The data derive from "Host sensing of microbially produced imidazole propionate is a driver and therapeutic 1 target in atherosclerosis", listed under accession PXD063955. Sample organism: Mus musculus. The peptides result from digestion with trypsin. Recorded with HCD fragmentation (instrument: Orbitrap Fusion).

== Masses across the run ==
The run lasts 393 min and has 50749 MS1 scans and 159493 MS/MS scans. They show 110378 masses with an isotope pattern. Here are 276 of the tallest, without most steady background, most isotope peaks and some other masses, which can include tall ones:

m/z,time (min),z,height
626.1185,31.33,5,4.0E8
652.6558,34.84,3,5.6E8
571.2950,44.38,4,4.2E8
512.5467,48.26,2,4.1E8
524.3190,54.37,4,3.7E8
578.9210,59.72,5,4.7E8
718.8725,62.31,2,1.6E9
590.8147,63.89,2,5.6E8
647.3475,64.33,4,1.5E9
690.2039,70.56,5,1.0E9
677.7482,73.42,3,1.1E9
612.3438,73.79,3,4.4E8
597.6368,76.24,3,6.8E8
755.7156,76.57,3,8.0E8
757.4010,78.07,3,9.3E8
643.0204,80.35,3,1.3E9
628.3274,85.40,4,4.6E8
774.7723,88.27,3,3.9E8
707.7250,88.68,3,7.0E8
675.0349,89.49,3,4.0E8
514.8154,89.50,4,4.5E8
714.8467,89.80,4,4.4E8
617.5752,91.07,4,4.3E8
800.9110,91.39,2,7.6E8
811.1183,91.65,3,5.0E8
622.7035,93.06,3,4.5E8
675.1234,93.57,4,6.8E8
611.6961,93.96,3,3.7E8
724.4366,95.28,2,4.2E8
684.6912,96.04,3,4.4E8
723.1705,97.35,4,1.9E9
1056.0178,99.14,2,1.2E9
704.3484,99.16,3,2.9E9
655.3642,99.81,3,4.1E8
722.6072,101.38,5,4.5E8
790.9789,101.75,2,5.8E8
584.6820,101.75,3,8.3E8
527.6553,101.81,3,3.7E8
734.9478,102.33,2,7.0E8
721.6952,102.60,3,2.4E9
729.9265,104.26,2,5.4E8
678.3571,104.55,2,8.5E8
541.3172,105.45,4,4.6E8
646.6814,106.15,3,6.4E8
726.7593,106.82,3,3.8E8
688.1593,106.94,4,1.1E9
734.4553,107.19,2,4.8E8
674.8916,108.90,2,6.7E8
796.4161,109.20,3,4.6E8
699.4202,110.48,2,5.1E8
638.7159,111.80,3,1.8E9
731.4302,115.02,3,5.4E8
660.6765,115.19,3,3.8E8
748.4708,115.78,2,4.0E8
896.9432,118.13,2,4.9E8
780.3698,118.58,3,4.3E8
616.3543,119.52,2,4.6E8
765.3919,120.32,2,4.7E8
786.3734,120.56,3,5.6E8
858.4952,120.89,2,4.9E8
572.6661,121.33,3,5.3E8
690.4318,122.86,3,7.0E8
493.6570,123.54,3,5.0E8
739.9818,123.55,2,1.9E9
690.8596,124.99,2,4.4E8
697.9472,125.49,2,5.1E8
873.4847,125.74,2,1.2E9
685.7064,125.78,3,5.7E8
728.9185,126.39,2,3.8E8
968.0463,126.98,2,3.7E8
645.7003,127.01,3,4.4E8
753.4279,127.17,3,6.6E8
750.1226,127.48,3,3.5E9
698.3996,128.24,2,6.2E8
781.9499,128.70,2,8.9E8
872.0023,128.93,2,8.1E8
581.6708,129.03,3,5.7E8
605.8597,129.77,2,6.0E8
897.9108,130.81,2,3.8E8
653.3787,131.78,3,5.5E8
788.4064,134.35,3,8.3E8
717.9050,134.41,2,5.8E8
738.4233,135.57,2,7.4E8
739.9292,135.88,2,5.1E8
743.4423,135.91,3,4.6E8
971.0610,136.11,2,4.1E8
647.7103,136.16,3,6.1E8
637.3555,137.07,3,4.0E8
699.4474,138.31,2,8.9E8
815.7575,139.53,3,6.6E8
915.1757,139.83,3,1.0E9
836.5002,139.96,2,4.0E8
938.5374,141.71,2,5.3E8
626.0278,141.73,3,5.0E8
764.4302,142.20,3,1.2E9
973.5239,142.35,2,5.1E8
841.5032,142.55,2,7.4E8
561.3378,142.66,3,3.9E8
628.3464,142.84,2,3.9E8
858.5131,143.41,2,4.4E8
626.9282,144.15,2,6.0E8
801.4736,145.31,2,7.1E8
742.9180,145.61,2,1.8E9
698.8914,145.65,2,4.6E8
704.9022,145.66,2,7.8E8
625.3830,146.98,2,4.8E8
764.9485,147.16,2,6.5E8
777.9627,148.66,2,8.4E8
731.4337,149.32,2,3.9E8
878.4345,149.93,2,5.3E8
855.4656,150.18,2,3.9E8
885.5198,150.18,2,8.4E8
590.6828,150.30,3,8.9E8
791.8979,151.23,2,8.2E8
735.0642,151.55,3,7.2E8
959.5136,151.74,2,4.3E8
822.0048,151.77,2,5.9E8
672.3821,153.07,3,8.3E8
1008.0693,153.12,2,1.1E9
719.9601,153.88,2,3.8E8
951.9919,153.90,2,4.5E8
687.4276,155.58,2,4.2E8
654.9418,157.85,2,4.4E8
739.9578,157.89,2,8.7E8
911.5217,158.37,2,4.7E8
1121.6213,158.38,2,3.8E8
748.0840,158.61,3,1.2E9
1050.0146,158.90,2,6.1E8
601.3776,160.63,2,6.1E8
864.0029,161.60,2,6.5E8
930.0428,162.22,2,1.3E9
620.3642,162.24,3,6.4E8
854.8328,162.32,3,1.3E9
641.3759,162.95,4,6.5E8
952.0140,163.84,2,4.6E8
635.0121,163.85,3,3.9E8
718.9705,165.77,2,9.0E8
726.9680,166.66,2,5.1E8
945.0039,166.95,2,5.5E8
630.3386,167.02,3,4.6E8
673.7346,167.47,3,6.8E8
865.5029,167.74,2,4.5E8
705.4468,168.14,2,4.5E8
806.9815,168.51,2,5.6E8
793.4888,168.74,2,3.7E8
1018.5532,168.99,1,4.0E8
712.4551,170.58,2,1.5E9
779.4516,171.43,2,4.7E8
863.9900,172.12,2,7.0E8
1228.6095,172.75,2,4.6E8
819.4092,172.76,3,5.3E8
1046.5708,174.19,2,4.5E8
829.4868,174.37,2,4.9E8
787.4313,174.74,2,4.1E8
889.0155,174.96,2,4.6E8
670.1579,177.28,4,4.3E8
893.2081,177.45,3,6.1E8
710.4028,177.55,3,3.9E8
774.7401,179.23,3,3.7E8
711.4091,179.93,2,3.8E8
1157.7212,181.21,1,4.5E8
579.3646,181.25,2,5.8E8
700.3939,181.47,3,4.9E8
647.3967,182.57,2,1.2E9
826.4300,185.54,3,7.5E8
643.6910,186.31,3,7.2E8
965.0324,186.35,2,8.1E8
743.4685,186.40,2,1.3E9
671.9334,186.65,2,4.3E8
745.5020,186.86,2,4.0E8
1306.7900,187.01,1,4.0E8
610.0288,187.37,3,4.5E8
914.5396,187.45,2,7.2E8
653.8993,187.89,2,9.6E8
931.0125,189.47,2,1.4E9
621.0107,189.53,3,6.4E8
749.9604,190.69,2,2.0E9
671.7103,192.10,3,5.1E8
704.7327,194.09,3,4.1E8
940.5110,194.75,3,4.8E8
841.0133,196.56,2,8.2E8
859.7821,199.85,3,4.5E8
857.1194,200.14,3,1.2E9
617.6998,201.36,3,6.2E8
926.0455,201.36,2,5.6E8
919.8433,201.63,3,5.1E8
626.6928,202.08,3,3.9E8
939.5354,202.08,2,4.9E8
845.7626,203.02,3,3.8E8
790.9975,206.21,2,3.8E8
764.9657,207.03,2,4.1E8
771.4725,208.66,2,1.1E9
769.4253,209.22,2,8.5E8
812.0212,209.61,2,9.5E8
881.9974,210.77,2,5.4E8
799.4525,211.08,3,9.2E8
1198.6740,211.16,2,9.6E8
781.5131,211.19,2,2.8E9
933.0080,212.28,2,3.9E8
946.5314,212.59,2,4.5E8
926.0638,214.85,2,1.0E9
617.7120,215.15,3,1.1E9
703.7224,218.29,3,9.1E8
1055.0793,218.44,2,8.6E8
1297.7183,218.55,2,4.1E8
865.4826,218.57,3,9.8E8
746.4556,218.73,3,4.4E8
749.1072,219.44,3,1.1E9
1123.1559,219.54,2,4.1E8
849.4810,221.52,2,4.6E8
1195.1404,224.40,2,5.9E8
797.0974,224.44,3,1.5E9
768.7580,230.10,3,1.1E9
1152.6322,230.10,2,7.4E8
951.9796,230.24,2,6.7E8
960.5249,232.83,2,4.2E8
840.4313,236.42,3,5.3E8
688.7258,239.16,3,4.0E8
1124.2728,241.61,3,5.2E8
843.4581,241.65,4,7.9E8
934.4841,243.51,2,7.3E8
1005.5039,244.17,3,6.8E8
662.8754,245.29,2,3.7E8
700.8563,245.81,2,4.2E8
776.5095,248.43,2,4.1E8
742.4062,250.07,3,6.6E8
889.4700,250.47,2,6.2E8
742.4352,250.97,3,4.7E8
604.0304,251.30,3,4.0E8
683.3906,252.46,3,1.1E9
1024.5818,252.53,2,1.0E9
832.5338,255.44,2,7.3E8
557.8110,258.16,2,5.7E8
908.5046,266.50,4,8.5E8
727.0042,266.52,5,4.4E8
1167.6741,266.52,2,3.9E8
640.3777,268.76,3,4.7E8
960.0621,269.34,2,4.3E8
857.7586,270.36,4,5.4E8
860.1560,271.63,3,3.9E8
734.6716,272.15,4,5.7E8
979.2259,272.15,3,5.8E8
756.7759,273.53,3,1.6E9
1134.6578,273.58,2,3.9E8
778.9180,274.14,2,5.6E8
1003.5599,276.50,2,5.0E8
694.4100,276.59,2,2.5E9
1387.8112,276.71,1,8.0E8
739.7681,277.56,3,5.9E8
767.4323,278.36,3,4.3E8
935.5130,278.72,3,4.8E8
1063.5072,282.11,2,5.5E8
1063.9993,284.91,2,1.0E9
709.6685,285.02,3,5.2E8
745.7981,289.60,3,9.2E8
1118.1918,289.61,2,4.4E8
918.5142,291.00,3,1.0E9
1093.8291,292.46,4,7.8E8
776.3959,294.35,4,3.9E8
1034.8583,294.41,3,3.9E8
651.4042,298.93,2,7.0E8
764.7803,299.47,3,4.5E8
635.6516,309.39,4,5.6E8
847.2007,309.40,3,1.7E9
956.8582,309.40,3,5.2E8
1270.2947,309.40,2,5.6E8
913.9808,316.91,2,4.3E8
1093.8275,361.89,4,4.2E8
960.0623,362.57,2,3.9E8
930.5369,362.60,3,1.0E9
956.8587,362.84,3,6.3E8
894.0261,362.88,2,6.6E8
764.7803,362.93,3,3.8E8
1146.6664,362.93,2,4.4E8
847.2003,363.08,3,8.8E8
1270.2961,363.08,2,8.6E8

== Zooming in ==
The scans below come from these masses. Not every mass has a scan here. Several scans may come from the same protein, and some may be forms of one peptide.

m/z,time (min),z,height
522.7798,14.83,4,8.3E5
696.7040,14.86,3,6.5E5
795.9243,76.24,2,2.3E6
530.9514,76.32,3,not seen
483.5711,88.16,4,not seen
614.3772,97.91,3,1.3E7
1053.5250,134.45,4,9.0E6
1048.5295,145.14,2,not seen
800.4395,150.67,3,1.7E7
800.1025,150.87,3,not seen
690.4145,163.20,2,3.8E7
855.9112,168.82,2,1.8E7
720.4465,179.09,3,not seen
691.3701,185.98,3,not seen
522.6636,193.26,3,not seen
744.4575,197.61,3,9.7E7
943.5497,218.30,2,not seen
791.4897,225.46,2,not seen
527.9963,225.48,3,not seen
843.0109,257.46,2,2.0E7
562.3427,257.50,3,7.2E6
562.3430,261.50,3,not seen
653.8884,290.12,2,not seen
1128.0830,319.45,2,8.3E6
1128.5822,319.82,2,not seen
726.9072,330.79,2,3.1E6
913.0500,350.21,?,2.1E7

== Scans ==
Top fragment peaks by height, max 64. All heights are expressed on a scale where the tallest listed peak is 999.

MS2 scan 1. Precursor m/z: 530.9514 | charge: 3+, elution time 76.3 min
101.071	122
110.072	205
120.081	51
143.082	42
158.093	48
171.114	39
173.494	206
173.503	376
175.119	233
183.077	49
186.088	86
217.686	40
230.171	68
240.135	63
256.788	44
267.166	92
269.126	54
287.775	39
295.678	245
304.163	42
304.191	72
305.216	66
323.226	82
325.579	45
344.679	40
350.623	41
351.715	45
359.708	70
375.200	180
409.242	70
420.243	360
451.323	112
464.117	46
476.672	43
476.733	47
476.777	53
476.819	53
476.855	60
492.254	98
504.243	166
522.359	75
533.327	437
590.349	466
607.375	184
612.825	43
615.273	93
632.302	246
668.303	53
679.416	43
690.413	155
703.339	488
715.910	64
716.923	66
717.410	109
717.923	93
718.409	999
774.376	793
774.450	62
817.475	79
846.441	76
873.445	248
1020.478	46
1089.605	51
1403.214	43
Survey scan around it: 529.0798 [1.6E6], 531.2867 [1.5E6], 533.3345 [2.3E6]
Explained peaks: 101.07 -> imm(Q); 143.08 -> int. AA; 158.09 -> y1-NH3; 171.11 -> int. LG; 175.12 -> y1; 186.09 -> int. GQ; 304.16 -> y2; 305.22 -> intact tag; 375.20 -> y3; 420.24 -> b1; 492.25 -> y9-H2O^2; 504.24 -> y4; 533.33 -> b2; 590.35 -> b3; 615.27 -> y5-NH3; 632.30 -> y5; 690.41 -> a4; 703.34 -> y6; 718.41 -> b4; 774.38 -> y7; 817.48 -> b5; 873.45 -> y8
Likeliest peptide: [TMTpro]-DLGQVAAQEAER - confident

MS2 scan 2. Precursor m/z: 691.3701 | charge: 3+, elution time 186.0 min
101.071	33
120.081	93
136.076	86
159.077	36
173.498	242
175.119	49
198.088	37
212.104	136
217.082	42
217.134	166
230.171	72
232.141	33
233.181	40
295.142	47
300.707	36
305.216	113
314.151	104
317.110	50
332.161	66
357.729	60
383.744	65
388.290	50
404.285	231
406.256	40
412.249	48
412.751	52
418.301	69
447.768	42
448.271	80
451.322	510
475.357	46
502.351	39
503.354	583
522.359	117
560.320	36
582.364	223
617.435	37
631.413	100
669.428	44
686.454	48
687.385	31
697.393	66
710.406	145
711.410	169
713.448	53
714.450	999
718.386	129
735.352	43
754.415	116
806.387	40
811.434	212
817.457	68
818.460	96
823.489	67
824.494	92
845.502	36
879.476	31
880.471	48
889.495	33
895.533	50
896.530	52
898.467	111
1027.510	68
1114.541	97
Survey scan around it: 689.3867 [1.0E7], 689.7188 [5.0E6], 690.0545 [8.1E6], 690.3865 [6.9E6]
Explained peaks: 120.08 -> imm(F); 212.10 -> int. PN; 217.08 -> int. SE; 305.22 -> intact tag; 314.15 -> int. PFS-H2O; 317.11 -> int. SGGD; 332.16 -> int. PFS; 404.29 -> b1; 451.32 -> y1; 475.36 -> a2; 503.35 -> b2; 582.36 -> y2; 686.45 -> a4; 697.39 -> y3; 714.45 -> b4; 754.42 -> y4; 811.43 -> y5; 898.47 -> y6; 1027.51 -> y7; 1114.54 -> y8
Likeliest peptide: [TMTpro]-VVPNPFSESGGDMK[TMTpro] - confident
Likely also present: [TMTpro]-IYELAAGGTAVGTGLNTR (3+), giving 175.12 -> y1; 560.32 -> y5; 710.41 -> b3; 718.39 -> y7; 817.46 -> y8; 823.49 -> b4

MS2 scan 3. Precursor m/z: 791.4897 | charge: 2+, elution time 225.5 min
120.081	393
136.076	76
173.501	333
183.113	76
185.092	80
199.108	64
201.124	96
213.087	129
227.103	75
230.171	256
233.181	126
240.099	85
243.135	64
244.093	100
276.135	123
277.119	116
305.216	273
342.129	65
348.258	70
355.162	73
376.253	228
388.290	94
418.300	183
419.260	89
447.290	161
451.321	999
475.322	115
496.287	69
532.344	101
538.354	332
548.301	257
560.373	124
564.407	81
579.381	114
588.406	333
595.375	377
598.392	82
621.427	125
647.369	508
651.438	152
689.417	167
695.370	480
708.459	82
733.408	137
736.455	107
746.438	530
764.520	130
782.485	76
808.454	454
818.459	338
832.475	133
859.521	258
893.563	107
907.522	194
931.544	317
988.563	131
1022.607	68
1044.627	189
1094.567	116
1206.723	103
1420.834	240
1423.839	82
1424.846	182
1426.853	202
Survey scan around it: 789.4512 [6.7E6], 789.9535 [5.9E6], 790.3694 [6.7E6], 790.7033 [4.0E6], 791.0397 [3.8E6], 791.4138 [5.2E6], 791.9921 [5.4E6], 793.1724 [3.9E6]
Explained peaks: 305.22 -> intact tag; 348.26 -> a1; 376.25 -> b1; 447.29 -> b2; 451.32 -> y1; 538.35 -> y2; 560.37 -> b3; 651.44 -> y3; 689.42 -> b4; 764.52 -> y4; 782.49 -> prec-H2O^2; 818.46 -> b5; 893.56 -> y5; 931.54 -> b6; 1022.61 -> y6; 1044.63 -> b7; 1206.72 -> y8
Likeliest peptide: [TMTpro]-AALQ[Deamidated]ELLSK[TMTpro] - confident

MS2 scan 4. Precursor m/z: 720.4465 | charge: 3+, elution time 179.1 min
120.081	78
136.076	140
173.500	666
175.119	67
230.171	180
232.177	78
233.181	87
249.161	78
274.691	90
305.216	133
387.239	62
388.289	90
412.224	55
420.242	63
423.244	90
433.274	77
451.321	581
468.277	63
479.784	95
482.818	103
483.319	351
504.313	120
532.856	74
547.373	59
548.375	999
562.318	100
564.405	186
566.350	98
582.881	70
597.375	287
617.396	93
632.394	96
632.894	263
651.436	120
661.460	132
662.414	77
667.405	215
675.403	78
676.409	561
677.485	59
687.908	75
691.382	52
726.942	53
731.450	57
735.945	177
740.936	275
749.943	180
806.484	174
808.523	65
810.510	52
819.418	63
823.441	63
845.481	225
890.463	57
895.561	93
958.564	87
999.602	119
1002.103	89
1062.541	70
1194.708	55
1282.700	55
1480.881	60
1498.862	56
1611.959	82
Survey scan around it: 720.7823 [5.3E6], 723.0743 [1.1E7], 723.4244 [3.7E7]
Explained peaks: none made
Likeliest peptide: no peptide assigned

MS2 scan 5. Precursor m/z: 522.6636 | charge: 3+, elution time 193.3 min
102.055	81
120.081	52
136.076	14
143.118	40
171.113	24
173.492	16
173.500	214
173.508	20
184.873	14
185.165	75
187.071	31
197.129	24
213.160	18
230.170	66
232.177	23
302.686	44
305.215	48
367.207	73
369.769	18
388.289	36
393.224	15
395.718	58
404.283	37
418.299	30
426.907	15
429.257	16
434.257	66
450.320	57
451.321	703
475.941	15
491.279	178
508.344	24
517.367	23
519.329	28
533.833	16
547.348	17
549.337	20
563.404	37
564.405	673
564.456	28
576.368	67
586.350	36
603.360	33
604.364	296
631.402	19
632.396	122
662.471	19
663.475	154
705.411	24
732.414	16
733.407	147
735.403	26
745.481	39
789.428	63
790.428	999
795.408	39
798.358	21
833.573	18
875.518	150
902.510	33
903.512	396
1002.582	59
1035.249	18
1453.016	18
Explained peaks: 102.06 -> imm(E); 143.12 -> int. GL-CO; 171.11 -> int. GL; 185.17 -> int. LV-CO; 187.07 -> int. EG; 213.16 -> int. LV; 305.22 -> intact tag; 434.26 -> b1; 451.32 -> y1; 491.28 -> b2; 564.41 -> y2; 576.37 -> a3; 586.35 -> b3-H2O; 604.36 -> b3; 663.48 -> y3; 705.41 -> a4; 733.41 -> b4; 790.43 -> b5; 833.57 -> y5; 875.52 -> a6; 903.51 -> b6; 1002.58 -> b7
Likeliest peptide: [TMTpro]-EGLEGLVLK[TMTpro] - confident

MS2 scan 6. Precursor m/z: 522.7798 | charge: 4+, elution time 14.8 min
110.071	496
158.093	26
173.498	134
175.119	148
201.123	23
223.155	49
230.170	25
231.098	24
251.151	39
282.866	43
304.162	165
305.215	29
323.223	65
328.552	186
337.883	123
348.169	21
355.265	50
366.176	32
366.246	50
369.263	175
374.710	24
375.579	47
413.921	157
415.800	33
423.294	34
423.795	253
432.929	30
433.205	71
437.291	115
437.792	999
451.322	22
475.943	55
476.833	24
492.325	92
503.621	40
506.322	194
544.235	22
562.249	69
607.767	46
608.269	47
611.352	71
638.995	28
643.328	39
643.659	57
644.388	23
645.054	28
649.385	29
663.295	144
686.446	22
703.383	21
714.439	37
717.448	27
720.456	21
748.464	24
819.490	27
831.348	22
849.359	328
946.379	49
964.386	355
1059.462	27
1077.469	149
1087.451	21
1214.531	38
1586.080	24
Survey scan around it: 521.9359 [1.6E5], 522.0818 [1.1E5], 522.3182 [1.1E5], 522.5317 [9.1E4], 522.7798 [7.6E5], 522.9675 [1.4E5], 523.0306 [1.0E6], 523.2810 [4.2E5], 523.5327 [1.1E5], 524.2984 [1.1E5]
Explained peaks: 110.07 -> imm(H); 158.09 -> y1-NH3; 175.12 -> y1; 223.16 -> int. HL-CO; 231.10 -> int. ET; 251.15 -> int. HL; 304.16 -> y2; 305.22 -> intact tag; 337.88 -> b3^3; 366.18 -> int. HLD; 369.26 -> b1^2; 375.58 -> b4^3; 413.92 -> b5^3; 432.93 -> b6^3; 433.21 -> y3; 437.79 -> b2^2; 475.94 -> b7^3; 506.32 -> b3^2; 544.24 -> y4-H2O; 562.25 -> y4; 607.77 -> y10^2; 608.27 -> y10^2 isotope; 663.30 -> y5; 831.35 -> y7-H2O; 849.36 -> y7; 946.38 -> y8-H2O; 964.39 -> y8; 1059.46 -> y9-H2O; 1077.47 -> y9; 1214.53 -> y10
Likeliest peptide: [TMTpro]-K[TMTpro]HHLDGETEEER - confident

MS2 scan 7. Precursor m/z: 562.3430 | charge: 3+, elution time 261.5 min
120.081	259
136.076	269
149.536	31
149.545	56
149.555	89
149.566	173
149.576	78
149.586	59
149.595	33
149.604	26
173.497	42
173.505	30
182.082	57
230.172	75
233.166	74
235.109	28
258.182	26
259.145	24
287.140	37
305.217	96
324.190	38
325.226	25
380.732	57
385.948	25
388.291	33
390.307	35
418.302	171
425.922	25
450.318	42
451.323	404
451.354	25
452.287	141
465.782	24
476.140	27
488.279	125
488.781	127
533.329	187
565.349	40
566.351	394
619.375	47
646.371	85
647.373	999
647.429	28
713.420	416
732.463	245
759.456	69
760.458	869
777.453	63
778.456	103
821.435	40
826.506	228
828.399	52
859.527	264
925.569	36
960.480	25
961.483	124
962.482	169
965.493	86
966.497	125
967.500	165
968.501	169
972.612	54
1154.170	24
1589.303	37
Explained peaks: 120.08 -> imm(F); 305.22 -> intact tag; 390.31 -> a1; 418.30 -> b1; 451.32 -> y1; 533.33 -> b2; 566.35 -> y2; 619.38 -> a3; 647.37 -> b3; 713.42 -> y3; 732.46 -> a4; 760.46 -> b4; 826.51 -> y4; 859.53 -> b5; 925.57 -> y5; 972.61 -> b6
Likeliest peptide: [TMTpro]-LN[Deamidated]NLVLFDK[TMTpro] - confident

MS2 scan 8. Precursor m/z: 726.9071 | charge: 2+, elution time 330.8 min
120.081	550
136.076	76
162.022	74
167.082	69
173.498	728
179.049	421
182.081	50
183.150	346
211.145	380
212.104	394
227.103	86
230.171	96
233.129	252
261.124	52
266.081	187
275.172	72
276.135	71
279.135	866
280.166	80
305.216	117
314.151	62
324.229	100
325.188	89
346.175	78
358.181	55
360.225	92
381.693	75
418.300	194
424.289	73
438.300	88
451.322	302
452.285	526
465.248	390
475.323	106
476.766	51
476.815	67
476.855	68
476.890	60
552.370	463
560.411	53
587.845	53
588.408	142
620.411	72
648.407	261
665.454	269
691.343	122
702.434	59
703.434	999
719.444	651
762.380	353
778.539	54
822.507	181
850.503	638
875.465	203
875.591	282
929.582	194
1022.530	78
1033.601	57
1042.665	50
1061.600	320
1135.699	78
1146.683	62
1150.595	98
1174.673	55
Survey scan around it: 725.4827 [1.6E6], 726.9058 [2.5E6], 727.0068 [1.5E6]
Explained peaks: 120.08 -> imm(F); 136.08 -> imm(Y); 182.08 -> y1; 261.12 -> y2-H2O; 279.14 -> y2; 305.22 -> intact tag; 325.19 -> int. PNL; 418.30 -> b1; 475.32 -> b2; 560.41 -> a3; 588.41 -> b3; 703.43 -> b4; 822.51 -> a5; 850.50 -> b5; 1033.60 -> a7; 1061.60 -> b7
Likeliest peptide: [TMTpro]-LGLDFPNLPY - confident

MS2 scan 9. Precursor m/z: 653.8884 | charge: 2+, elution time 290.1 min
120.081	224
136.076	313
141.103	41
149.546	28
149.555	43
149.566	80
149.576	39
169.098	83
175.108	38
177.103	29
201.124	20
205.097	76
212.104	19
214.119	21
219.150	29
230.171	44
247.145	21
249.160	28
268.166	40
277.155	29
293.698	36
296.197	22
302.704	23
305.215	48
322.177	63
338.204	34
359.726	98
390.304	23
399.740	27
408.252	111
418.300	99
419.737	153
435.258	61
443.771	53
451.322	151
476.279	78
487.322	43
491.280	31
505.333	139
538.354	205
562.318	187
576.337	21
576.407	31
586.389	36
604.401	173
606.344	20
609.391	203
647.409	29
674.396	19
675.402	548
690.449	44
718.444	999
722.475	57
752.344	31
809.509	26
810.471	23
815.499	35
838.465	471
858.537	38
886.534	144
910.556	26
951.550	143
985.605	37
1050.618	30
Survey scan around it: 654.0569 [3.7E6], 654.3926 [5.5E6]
Explained peaks: 120.08 -> imm(F); 175.11 -> y2; 268.17 -> int. PAV; 305.22 -> intact tag; 322.18 -> y3; 390.30 -> a1; 418.30 -> b1; 487.32 -> b2-H2O; 505.33 -> b2; 576.41 -> a3; 586.39 -> b3-H2O; 604.40 -> b3; 690.45 -> a4; 718.44 -> b4; 815.50 -> b5; 858.54 -> a6; 886.53 -> b6; 985.61 -> b7
Likeliest peptide: [TMTpro]-LSVNPAVFGV - confident
Likely also present: [TMTpro]-DAAIYLVTSLASK[TMTpro] (3+), giving 451.32 -> y1; 491.28 -> b2; 538.35 -> y2; 562.32 -> b3; 609.39 -> y3; 675.40 -> b4; 722.48 -> y4; 809.51 -> y5; 838.47 -> b5; 910.56 -> y6; 951.55 -> b6; 1050.62 -> b7

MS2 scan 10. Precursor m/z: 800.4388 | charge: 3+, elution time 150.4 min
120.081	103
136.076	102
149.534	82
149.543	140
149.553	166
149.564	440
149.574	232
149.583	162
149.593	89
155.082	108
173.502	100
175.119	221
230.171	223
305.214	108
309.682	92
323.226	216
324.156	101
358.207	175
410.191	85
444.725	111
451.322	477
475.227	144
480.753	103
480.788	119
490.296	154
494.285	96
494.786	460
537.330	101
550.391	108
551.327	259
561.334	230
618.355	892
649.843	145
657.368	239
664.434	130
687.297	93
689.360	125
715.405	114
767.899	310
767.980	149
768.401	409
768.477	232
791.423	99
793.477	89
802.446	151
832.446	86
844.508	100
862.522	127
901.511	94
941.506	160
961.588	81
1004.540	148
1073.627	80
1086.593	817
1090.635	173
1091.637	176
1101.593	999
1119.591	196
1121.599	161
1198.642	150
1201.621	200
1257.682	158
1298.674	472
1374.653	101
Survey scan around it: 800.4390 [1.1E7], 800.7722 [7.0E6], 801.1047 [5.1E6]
Explained peaks: 175.12 -> y1; 305.21 -> intact tag; 324.16 -> int. PPE; 490.30 -> b2; 561.33 -> b3; 618.36 -> b4; 715.41 -> b5; 941.51 -> b7; 1004.54 -> y9; 1101.59 -> y10; 1198.64 -> b10; 1257.68 -> y12
Likeliest peptide: [TMTpro]-GQAGPPESLGVPTAQETSVLR selected as M+1 - confident

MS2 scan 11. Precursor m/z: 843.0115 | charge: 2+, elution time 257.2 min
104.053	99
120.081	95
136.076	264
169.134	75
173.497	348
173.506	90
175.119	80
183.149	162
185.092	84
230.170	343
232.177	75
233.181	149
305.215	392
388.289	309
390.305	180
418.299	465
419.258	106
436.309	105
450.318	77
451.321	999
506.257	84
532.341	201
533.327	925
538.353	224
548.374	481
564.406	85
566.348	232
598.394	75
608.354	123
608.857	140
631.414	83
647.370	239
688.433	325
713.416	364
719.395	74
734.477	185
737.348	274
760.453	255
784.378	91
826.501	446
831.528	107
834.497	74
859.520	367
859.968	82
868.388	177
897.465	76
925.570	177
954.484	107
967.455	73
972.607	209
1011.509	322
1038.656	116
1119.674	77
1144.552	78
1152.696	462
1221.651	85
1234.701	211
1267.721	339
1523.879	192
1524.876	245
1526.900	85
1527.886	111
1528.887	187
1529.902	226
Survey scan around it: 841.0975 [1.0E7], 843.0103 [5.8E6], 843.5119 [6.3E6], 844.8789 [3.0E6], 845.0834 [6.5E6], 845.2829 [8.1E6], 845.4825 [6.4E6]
Same neutral mass as scan 7, at another charge, but 4 min earlier. Recurring here: that scan's b4, b5, b6, y1, y2, y3, y4 and y5.
Explained peaks: 120.08 -> imm(F); 305.22 -> intact tag; 390.31 -> a1; 418.30 -> b1; 451.32 -> y1; 533.33 -> b2; 566.35 -> y2; 647.37 -> b3; 713.42 -> y3; 760.45 -> b4; 826.50 -> y4; 831.53 -> a5; 834.50 -> prec-NH3^2; 859.52 -> b5; 925.57 -> y5; 972.61 -> b6; 1038.66 -> y6; 1119.67 -> b7; 1152.70 -> y7; 1234.70 -> b8; 1267.72 -> y8
Likeliest peptide: [TMTpro]-LN[Deamidated]NLVLFDK[TMTpro] - probable; or [TMTpro]-LNN[Deamidated]LVLFDK[TMTpro] - unlikely
Positional isomers that this scan does not fully resolve.

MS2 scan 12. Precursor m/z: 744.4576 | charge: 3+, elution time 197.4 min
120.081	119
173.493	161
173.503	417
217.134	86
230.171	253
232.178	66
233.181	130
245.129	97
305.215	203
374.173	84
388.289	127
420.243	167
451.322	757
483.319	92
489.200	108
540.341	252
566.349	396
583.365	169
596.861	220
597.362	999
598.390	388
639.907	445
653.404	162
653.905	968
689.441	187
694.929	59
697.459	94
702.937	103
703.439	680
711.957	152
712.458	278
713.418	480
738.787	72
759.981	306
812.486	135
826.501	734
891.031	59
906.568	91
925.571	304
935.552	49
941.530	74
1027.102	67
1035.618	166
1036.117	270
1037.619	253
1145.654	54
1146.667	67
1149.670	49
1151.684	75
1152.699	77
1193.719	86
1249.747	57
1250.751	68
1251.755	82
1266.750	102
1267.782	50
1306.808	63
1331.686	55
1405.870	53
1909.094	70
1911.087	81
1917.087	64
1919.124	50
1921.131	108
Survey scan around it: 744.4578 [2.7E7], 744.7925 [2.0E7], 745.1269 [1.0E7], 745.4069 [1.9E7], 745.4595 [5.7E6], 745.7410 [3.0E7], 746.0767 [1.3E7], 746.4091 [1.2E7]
Against scan 11, the neutral mass is about 546.34 Da heavier. Recurring here: scan 11's y1, y2, y3, y4, y5 and y7. Shifted by that mass: that scan's b3 to 1193.72 (b5 here), b4 to 1306.81 (b6 here), b5 to 1405.87 (b7 here).
Explained peaks: 120.08 -> imm(F); 305.22 -> intact tag; 420.24 -> b1; 451.32 -> y1; 483.32 -> b3^2; 540.34 -> b4^2; 566.35 -> y2; 597.36 -> b5^2; 653.91 -> b6^2; 694.93 -> b7-NH3^2; 703.44 -> b7^2; 713.42 -> y3; 738.79 -> prec-NH3^3; 759.98 -> b8^2; 826.50 -> y4; 891.03 -> b10^2; 906.57 -> y10^2; 925.57 -> y5; 1152.70 -> y7; 1193.72 -> b5; 1266.75 -> y8; 1306.81 -> b6; 1405.87 -> b7
Likeliest peptide: [TMTpro]-DK[TMTpro]LNNLVLFDK[TMTpro] - confident

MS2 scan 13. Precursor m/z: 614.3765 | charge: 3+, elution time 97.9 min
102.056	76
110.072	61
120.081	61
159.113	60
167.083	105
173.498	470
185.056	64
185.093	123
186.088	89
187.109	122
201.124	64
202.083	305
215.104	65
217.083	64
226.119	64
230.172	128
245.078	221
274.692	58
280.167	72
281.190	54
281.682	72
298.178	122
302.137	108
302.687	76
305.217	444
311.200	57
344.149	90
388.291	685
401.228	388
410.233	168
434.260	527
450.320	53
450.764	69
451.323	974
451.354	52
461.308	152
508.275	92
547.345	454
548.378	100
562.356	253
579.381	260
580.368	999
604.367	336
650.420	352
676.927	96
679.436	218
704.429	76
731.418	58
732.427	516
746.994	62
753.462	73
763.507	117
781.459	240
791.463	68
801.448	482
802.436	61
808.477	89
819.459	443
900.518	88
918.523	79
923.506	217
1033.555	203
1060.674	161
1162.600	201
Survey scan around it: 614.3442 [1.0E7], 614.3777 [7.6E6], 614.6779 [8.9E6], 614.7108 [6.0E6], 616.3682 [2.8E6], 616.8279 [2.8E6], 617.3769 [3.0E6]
Explained peaks: none made
Likeliest peptide: no reliable match
Several fragments fit a peptide of similar m/z: [TMTpro]-EIGQSVDEVEK[TMTpro] (3+), giving 451.32 -> y1; 547.35 -> b2; 604.37 -> b3; 679.44 -> y3; 808.48 -> y4; 918.52 -> b6; 923.51 -> y5; 1033.56 -> b7

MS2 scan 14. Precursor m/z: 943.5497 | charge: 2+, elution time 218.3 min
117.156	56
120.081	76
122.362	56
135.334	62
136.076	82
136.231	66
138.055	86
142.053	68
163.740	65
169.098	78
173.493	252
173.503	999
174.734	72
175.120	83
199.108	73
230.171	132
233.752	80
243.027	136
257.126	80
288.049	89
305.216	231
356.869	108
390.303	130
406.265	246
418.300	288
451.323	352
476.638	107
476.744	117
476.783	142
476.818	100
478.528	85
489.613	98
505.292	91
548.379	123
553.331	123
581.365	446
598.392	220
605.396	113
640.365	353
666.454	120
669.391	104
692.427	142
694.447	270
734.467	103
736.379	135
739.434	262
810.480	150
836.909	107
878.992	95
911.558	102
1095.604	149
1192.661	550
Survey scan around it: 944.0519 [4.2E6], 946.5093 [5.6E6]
Explained peaks: 120.08 -> imm(F); 136.08 -> imm(Y); 305.22 -> intact tag; 390.30 -> a1; 418.30 -> b1; 451.32 -> y1; 581.37 -> b2; 598.39 -> y2; 666.45 -> a3; 694.45 -> b3; 810.48 -> y4; 1095.60 -> y7; 1192.66 -> y8
Likeliest peptide: [TMTpro]-LYLPPSTPDFK[TMTpro] - confident

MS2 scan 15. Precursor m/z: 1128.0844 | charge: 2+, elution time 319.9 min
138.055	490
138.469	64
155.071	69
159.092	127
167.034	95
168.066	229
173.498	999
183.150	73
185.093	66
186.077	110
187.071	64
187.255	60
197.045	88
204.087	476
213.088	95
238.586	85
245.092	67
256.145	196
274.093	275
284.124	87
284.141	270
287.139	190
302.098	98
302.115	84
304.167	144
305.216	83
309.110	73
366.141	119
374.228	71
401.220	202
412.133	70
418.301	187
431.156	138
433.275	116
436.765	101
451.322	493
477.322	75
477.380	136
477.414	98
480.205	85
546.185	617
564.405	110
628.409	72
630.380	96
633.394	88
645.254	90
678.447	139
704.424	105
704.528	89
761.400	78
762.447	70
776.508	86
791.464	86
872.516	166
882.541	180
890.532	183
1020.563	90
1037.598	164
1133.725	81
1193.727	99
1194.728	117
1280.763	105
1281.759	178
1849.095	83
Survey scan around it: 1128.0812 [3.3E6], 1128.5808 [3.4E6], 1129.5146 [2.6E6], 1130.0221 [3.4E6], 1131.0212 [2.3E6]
Explained peaks: 159.09 -> imm(W); 304.17 -> y2; 305.22 -> intact tag; 401.22 -> y3; 433.28 -> b2; 633.39 -> b4; 704.42 -> b5; 791.46 -> b6; 872.52 -> b7-H2O; 890.53 -> b7; 1037.60 -> b8
Likeliest peptide: [TMTpro]-GALSASVFSEGQTLDSPWV - probable

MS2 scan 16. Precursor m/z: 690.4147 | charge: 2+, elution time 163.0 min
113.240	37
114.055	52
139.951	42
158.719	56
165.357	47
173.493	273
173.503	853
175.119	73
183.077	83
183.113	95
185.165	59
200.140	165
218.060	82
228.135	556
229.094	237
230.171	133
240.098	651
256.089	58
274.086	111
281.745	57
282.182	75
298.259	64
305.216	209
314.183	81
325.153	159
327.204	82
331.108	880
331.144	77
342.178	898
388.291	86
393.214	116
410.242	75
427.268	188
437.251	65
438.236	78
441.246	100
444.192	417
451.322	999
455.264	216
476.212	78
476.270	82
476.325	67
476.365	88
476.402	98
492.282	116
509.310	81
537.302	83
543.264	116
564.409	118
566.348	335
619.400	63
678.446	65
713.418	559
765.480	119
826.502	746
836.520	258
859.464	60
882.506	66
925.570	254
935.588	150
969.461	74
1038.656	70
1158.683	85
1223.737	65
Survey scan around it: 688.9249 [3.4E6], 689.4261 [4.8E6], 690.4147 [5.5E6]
Against scan 7, the neutral mass is about 305.19 Da lighter. Shared peaks include scan 7's y1, y2, y3, y4 and y5. Moved by the same mass: that scan's b2 to 228.14, b3 to 342.18, b4 to 455.26.
Explained peaks: 200.14 -> a2; 228.14 -> b2; 229.09 -> int. NN; 305.22 -> intact tag; 314.18 -> a3; 325.15 -> b3-NH3; 327.20 -> int. NLV; 342.18 -> b3; 427.27 -> a4; 437.25 -> b4-H2O; 438.24 -> b4-NH3; 441.25 -> int. NNLV; 451.32 -> y1; 455.26 -> b4; 537.30 -> b5-NH3; 566.35 -> y2; 713.42 -> y3; 826.50 -> y4; 925.57 -> y5; 1038.66 -> y6
Likeliest peptide: LNNLVLFDK[TMTpro] - confident

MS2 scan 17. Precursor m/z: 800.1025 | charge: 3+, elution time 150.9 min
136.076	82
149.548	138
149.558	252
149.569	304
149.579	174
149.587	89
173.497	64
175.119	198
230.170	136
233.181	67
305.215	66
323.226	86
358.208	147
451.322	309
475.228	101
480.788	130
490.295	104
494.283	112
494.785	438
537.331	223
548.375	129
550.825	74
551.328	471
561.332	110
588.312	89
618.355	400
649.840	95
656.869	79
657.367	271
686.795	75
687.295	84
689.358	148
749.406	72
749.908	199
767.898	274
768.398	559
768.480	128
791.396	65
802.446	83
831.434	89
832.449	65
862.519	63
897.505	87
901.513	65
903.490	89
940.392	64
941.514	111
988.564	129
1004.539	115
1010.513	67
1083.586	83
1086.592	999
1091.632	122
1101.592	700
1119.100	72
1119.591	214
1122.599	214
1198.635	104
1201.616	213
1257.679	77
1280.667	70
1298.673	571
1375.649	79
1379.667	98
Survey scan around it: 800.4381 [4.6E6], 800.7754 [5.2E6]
Explained peaks: 175.12 -> y1; 305.22 -> intact tag; 490.30 -> b2; 561.33 -> b3; 618.36 -> b4; 832.45 -> y7; 903.49 -> y8; 1004.54 -> y9; 1083.59 -> y10-H2O; 1101.59 -> y10; 1198.64 -> b10; 1257.68 -> y12
Likeliest peptide: [TMTpro]-GQAGPPESLGVPTAQETSVLR - confident

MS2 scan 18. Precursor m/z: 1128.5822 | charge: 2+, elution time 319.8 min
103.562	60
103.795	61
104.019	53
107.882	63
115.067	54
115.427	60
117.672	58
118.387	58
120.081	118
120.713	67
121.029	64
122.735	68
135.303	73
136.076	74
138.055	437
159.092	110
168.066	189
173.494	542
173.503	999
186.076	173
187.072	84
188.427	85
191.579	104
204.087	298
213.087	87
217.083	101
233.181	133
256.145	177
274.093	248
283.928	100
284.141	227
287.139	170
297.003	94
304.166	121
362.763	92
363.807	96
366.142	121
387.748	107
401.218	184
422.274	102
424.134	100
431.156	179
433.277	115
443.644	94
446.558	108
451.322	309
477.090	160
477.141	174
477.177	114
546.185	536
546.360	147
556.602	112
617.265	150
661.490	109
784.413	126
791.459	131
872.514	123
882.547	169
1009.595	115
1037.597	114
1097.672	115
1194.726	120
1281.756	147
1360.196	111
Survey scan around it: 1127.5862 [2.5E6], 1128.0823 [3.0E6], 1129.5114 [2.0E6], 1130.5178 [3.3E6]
Explained peaks: 120.08 -> imm(F); 159.09 -> imm(W); 304.17 -> y2; 401.22 -> y3; 433.28 -> b2; 546.36 -> b3; 791.46 -> b6; 872.51 -> b7-H2O; 1037.60 -> b8
Likeliest peptide: [TMTpro]-GALSASVFSEGQTLDSPWV selected as M+1 - likely

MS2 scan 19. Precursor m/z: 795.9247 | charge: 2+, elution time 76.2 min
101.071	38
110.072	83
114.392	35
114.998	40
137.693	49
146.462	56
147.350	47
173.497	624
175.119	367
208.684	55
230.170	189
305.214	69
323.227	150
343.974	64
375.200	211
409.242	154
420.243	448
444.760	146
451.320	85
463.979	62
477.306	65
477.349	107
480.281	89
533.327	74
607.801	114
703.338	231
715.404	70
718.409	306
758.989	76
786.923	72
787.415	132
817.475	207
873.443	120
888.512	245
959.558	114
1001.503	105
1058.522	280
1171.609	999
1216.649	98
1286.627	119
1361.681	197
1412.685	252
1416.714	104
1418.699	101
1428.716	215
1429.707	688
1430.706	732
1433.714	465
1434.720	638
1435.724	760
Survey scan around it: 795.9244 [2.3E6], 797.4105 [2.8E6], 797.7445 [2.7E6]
The same neutral mass as scan 1, in a different charge state and at about the same time. Recurring here: scan 1's b1, b2, b4, b5, y1, y3, y6 and y8.
Explained peaks: 101.07 -> imm(Q); 175.12 -> y1; 305.21 -> intact tag; 375.20 -> y3; 420.24 -> b1; 533.33 -> b2; 703.34 -> y6; 718.41 -> b4; 786.92 -> prec-H2O^2; 787.42 -> prec-NH3^2; 817.48 -> b5; 873.44 -> y8; 888.51 -> b6; 959.56 -> b7; 1001.50 -> y9; 1058.52 -> y10; 1171.61 -> y11; 1216.65 -> b9
Likeliest peptide: [TMTpro]-DLGQVAAQEAER - confident

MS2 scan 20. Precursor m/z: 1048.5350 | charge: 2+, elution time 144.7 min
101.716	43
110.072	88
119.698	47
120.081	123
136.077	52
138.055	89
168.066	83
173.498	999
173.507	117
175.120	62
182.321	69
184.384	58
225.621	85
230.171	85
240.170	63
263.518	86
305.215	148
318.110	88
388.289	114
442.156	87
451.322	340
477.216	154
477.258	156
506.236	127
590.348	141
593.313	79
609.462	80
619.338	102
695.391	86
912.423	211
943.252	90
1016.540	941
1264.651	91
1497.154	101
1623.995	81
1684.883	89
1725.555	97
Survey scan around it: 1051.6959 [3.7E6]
Explained peaks: none made
Likeliest peptide: no confident match

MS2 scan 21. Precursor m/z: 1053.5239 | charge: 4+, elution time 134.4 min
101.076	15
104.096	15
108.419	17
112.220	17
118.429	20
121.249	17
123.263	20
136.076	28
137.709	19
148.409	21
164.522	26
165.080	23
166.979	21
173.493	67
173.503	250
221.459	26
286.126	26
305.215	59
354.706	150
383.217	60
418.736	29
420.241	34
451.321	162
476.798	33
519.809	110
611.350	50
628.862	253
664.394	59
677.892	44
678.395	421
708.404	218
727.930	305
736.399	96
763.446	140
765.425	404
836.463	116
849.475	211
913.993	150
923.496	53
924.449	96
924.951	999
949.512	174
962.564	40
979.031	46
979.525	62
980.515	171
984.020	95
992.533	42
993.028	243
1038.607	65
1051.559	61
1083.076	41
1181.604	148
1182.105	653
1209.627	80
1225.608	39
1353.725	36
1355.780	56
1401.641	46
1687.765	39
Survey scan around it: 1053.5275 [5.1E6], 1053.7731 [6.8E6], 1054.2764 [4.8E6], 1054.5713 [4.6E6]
Explained peaks: 305.22 -> intact tag; 354.71 -> y3^2; 383.22 -> y4^2; 418.74 -> y5^2; 420.24 -> b1; 451.32 -> y1; 519.81 -> b4^2; 611.35 -> y2; 628.86 -> b6^2; 678.40 -> b7^2; 708.40 -> y3; 727.93 -> b8^2; 763.45 -> b9^2; 765.43 -> y4; 836.46 -> y5; 849.48 -> b11^2; 913.99 -> b12^2; 923.50 -> y6; 949.51 -> b13^2; 980.52 -> y7; 984.02 -> b14-H2O^2; 993.03 -> b14^2; 1038.61 -> b4; 1051.56 -> y8; 1083.08 -> b16-H2O^2; 1209.63 -> y10; 1355.78 -> b7
Likeliest peptide: [TMTpro]-DK[TMTpro]ADFAVVAGDEASPTTGGSSGENEGTAGSAGPC[Carbamidomethyl]K[TMTpro] selected as M+1 - probable

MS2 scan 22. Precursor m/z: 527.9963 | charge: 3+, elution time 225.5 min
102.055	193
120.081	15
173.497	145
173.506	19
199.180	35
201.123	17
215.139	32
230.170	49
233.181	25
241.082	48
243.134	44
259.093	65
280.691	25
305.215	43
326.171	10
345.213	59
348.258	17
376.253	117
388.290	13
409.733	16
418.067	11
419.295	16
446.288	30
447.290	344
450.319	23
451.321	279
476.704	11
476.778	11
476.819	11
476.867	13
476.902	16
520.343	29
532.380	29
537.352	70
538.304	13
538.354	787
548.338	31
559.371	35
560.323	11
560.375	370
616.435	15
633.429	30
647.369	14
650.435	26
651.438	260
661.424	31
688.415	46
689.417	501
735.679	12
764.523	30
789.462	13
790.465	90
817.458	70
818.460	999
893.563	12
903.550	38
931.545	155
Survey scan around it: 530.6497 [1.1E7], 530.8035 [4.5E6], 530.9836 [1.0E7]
The same neutral mass as scan 3, in a different charge state and at about the same time. Recurring here: that scan's b4, b5, b6, y1, y2, y3, y4 and y5.
Explained peaks: 102.06 -> imm(E); 201.12 -> int. LS; 215.14 -> int. LQ[Deamidated]-CO; 241.08 -> int. Q[Deamidated]E-H2O; 243.13 -> int. LQ[Deamidated]; 259.09 -> int. Q[Deamidated]E; 305.22 -> intact tag; 348.26 -> a1; 376.25 -> b1; 419.30 -> a2; 447.29 -> b2; 451.32 -> y1; 520.34 -> y2-H2O; 532.38 -> a3; 538.35 -> y2; 560.38 -> b3; 633.43 -> y3-H2O; 651.44 -> y3; 661.42 -> a4; 689.42 -> b4; 764.52 -> y4; 790.47 -> a5; 818.46 -> b5; 893.56 -> y5; 903.55 -> a6; 931.55 -> b6
Likeliest peptide: [TMTpro]-AALQ[Deamidated]ELLSK[TMTpro] - confident

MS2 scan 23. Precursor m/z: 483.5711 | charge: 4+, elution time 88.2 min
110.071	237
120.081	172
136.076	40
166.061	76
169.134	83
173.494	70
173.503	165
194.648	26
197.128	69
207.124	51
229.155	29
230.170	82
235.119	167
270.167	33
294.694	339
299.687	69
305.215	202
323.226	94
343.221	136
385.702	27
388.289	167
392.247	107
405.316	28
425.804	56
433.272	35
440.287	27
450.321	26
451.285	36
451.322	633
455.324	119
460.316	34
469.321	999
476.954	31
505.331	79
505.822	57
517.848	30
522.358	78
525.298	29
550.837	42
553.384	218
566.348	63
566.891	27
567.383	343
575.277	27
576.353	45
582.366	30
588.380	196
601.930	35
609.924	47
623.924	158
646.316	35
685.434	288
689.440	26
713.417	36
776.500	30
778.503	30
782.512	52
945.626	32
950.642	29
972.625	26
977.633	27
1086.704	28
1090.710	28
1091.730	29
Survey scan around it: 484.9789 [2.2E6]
Explained peaks: 110.07 -> imm(H); 169.13 -> int. PV-CO; 197.13 -> int. PV; 207.12 -> int. PH-CO; 235.12 -> int. PH; 294.69 -> y2^2; 305.22 -> intact tag; 343.22 -> y3^2; 392.25 -> b1; 451.32 -> y1; 460.32 -> b3-H2O^2; 469.32 -> b3^2; 505.33 -> b2; 517.85 -> b4^2; 567.38 -> b5^2; 588.38 -> y2; 623.92 -> b6^2; 685.43 -> y3
Likeliest peptide: [TMTpro]-SLK[TMTpro]PVLPHK[TMTpro] - confident

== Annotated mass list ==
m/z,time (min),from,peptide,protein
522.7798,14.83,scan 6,[TMTpro]-K[TMTpro]HHLDGETEEER,Gstm1
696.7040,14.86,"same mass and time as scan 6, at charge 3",[TMTpro]-K[TMTpro]HHLDGETEEER,Gstm1
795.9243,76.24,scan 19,[TMTpro]-DLGQVAAQEAER,Mri1
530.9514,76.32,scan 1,[TMTpro]-DLGQVAAQEAER,Mri1
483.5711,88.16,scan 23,[TMTpro]-SLK[TMTpro]PVLPHK[TMTpro],Lig3
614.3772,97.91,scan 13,unknown,-
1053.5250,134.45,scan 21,[TMTpro]-DK[TMTpro]ADFAVVAGDEASPTTGGSSGENEGTAGSAGPC[Carbamidomethyl]K[TMTpro] selected as M+1,Lig3
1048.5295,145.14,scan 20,unknown,-
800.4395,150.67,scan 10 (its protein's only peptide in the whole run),[TMTpro]-GQAGPPESLGVPTAQETSVLR selected as M+1,Ncor2 (rests on one peptide)
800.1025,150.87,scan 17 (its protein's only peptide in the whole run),[TMTpro]-GQAGPPESLGVPTAQETSVLR,Ncor2 (rests on one peptide)
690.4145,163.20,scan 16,LNNLVLFDK[TMTpro],Rps25
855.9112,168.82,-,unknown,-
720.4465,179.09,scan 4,unknown,-
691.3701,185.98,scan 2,[TMTpro]-VVPNPFSESGGDMK[TMTpro],Lig3
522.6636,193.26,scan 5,[TMTpro]-EGLEGLVLK[TMTpro],Lig3
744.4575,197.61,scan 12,[TMTpro]-DK[TMTpro]LNNLVLFDK[TMTpro],Rps25
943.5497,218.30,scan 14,[TMTpro]-LYLPPSTPDFK[TMTpro],Lig3
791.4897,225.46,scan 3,[TMTpro]-AALQ[Deamidated]ELLSK[TMTpro],Rps25
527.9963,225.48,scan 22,[TMTpro]-AALQ[Deamidated]ELLSK[TMTpro],Rps25
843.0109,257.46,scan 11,[TMTpro]-LN[Deamidated]NLVLFDK[TMTpro] (site uncertain),Rps25
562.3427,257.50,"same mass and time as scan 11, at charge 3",[TMTpro]-LN[Deamidated]NLVLFDK[TMTpro] (site uncertain),Rps25
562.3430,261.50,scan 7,[TMTpro]-LN[Deamidated]NLVLFDK[TMTpro],Rps25
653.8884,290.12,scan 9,[TMTpro]-LSVNPAVFGV,Vwa5a
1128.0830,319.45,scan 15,[TMTpro]-GALSASVFSEGQTLDSPWV,Mri1
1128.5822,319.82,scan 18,[TMTpro]-GALSASVFSEGQTLDSPWV selected as M+1 (uncertain),"Mri1, if the peptide is right"
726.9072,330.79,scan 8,[TMTpro]-LGLDFPNLPY,Gstm1 (or a close relative)
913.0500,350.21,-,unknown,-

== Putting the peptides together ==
- Scans 1, 15 and 19: 2 peptides of Methylthioribose-1-phosphate isomerase (Mri1, Q9CQT1). These scans cover residues 102-113 and 351-369 of its 369 residues. Scan 18 may belong here too.
- Scans 2, 5, 14, 21 and 23: 5 peptides of DNA ligase 3 (Lig3, P97386). These scans cover residues 123-136, 534-542, 657-665, 839-873 and 949-959 of its 1015 residues.
- Scans 3, 7, 11, 12, 16 and 22: 3 peptides of Small ribosomal subunit protein eS25 (Rps25, P62852). These scans cover residues 42-52 and 86-94 of its 125 residues.
- Scans 6 and 8: 2 peptides of Glutathione S-transferase Mu 1 (Gstm1, P10649). These scans cover residues 53-62 and 83-94 of its 218 residues. 1 of the peptides could also come from a close relative.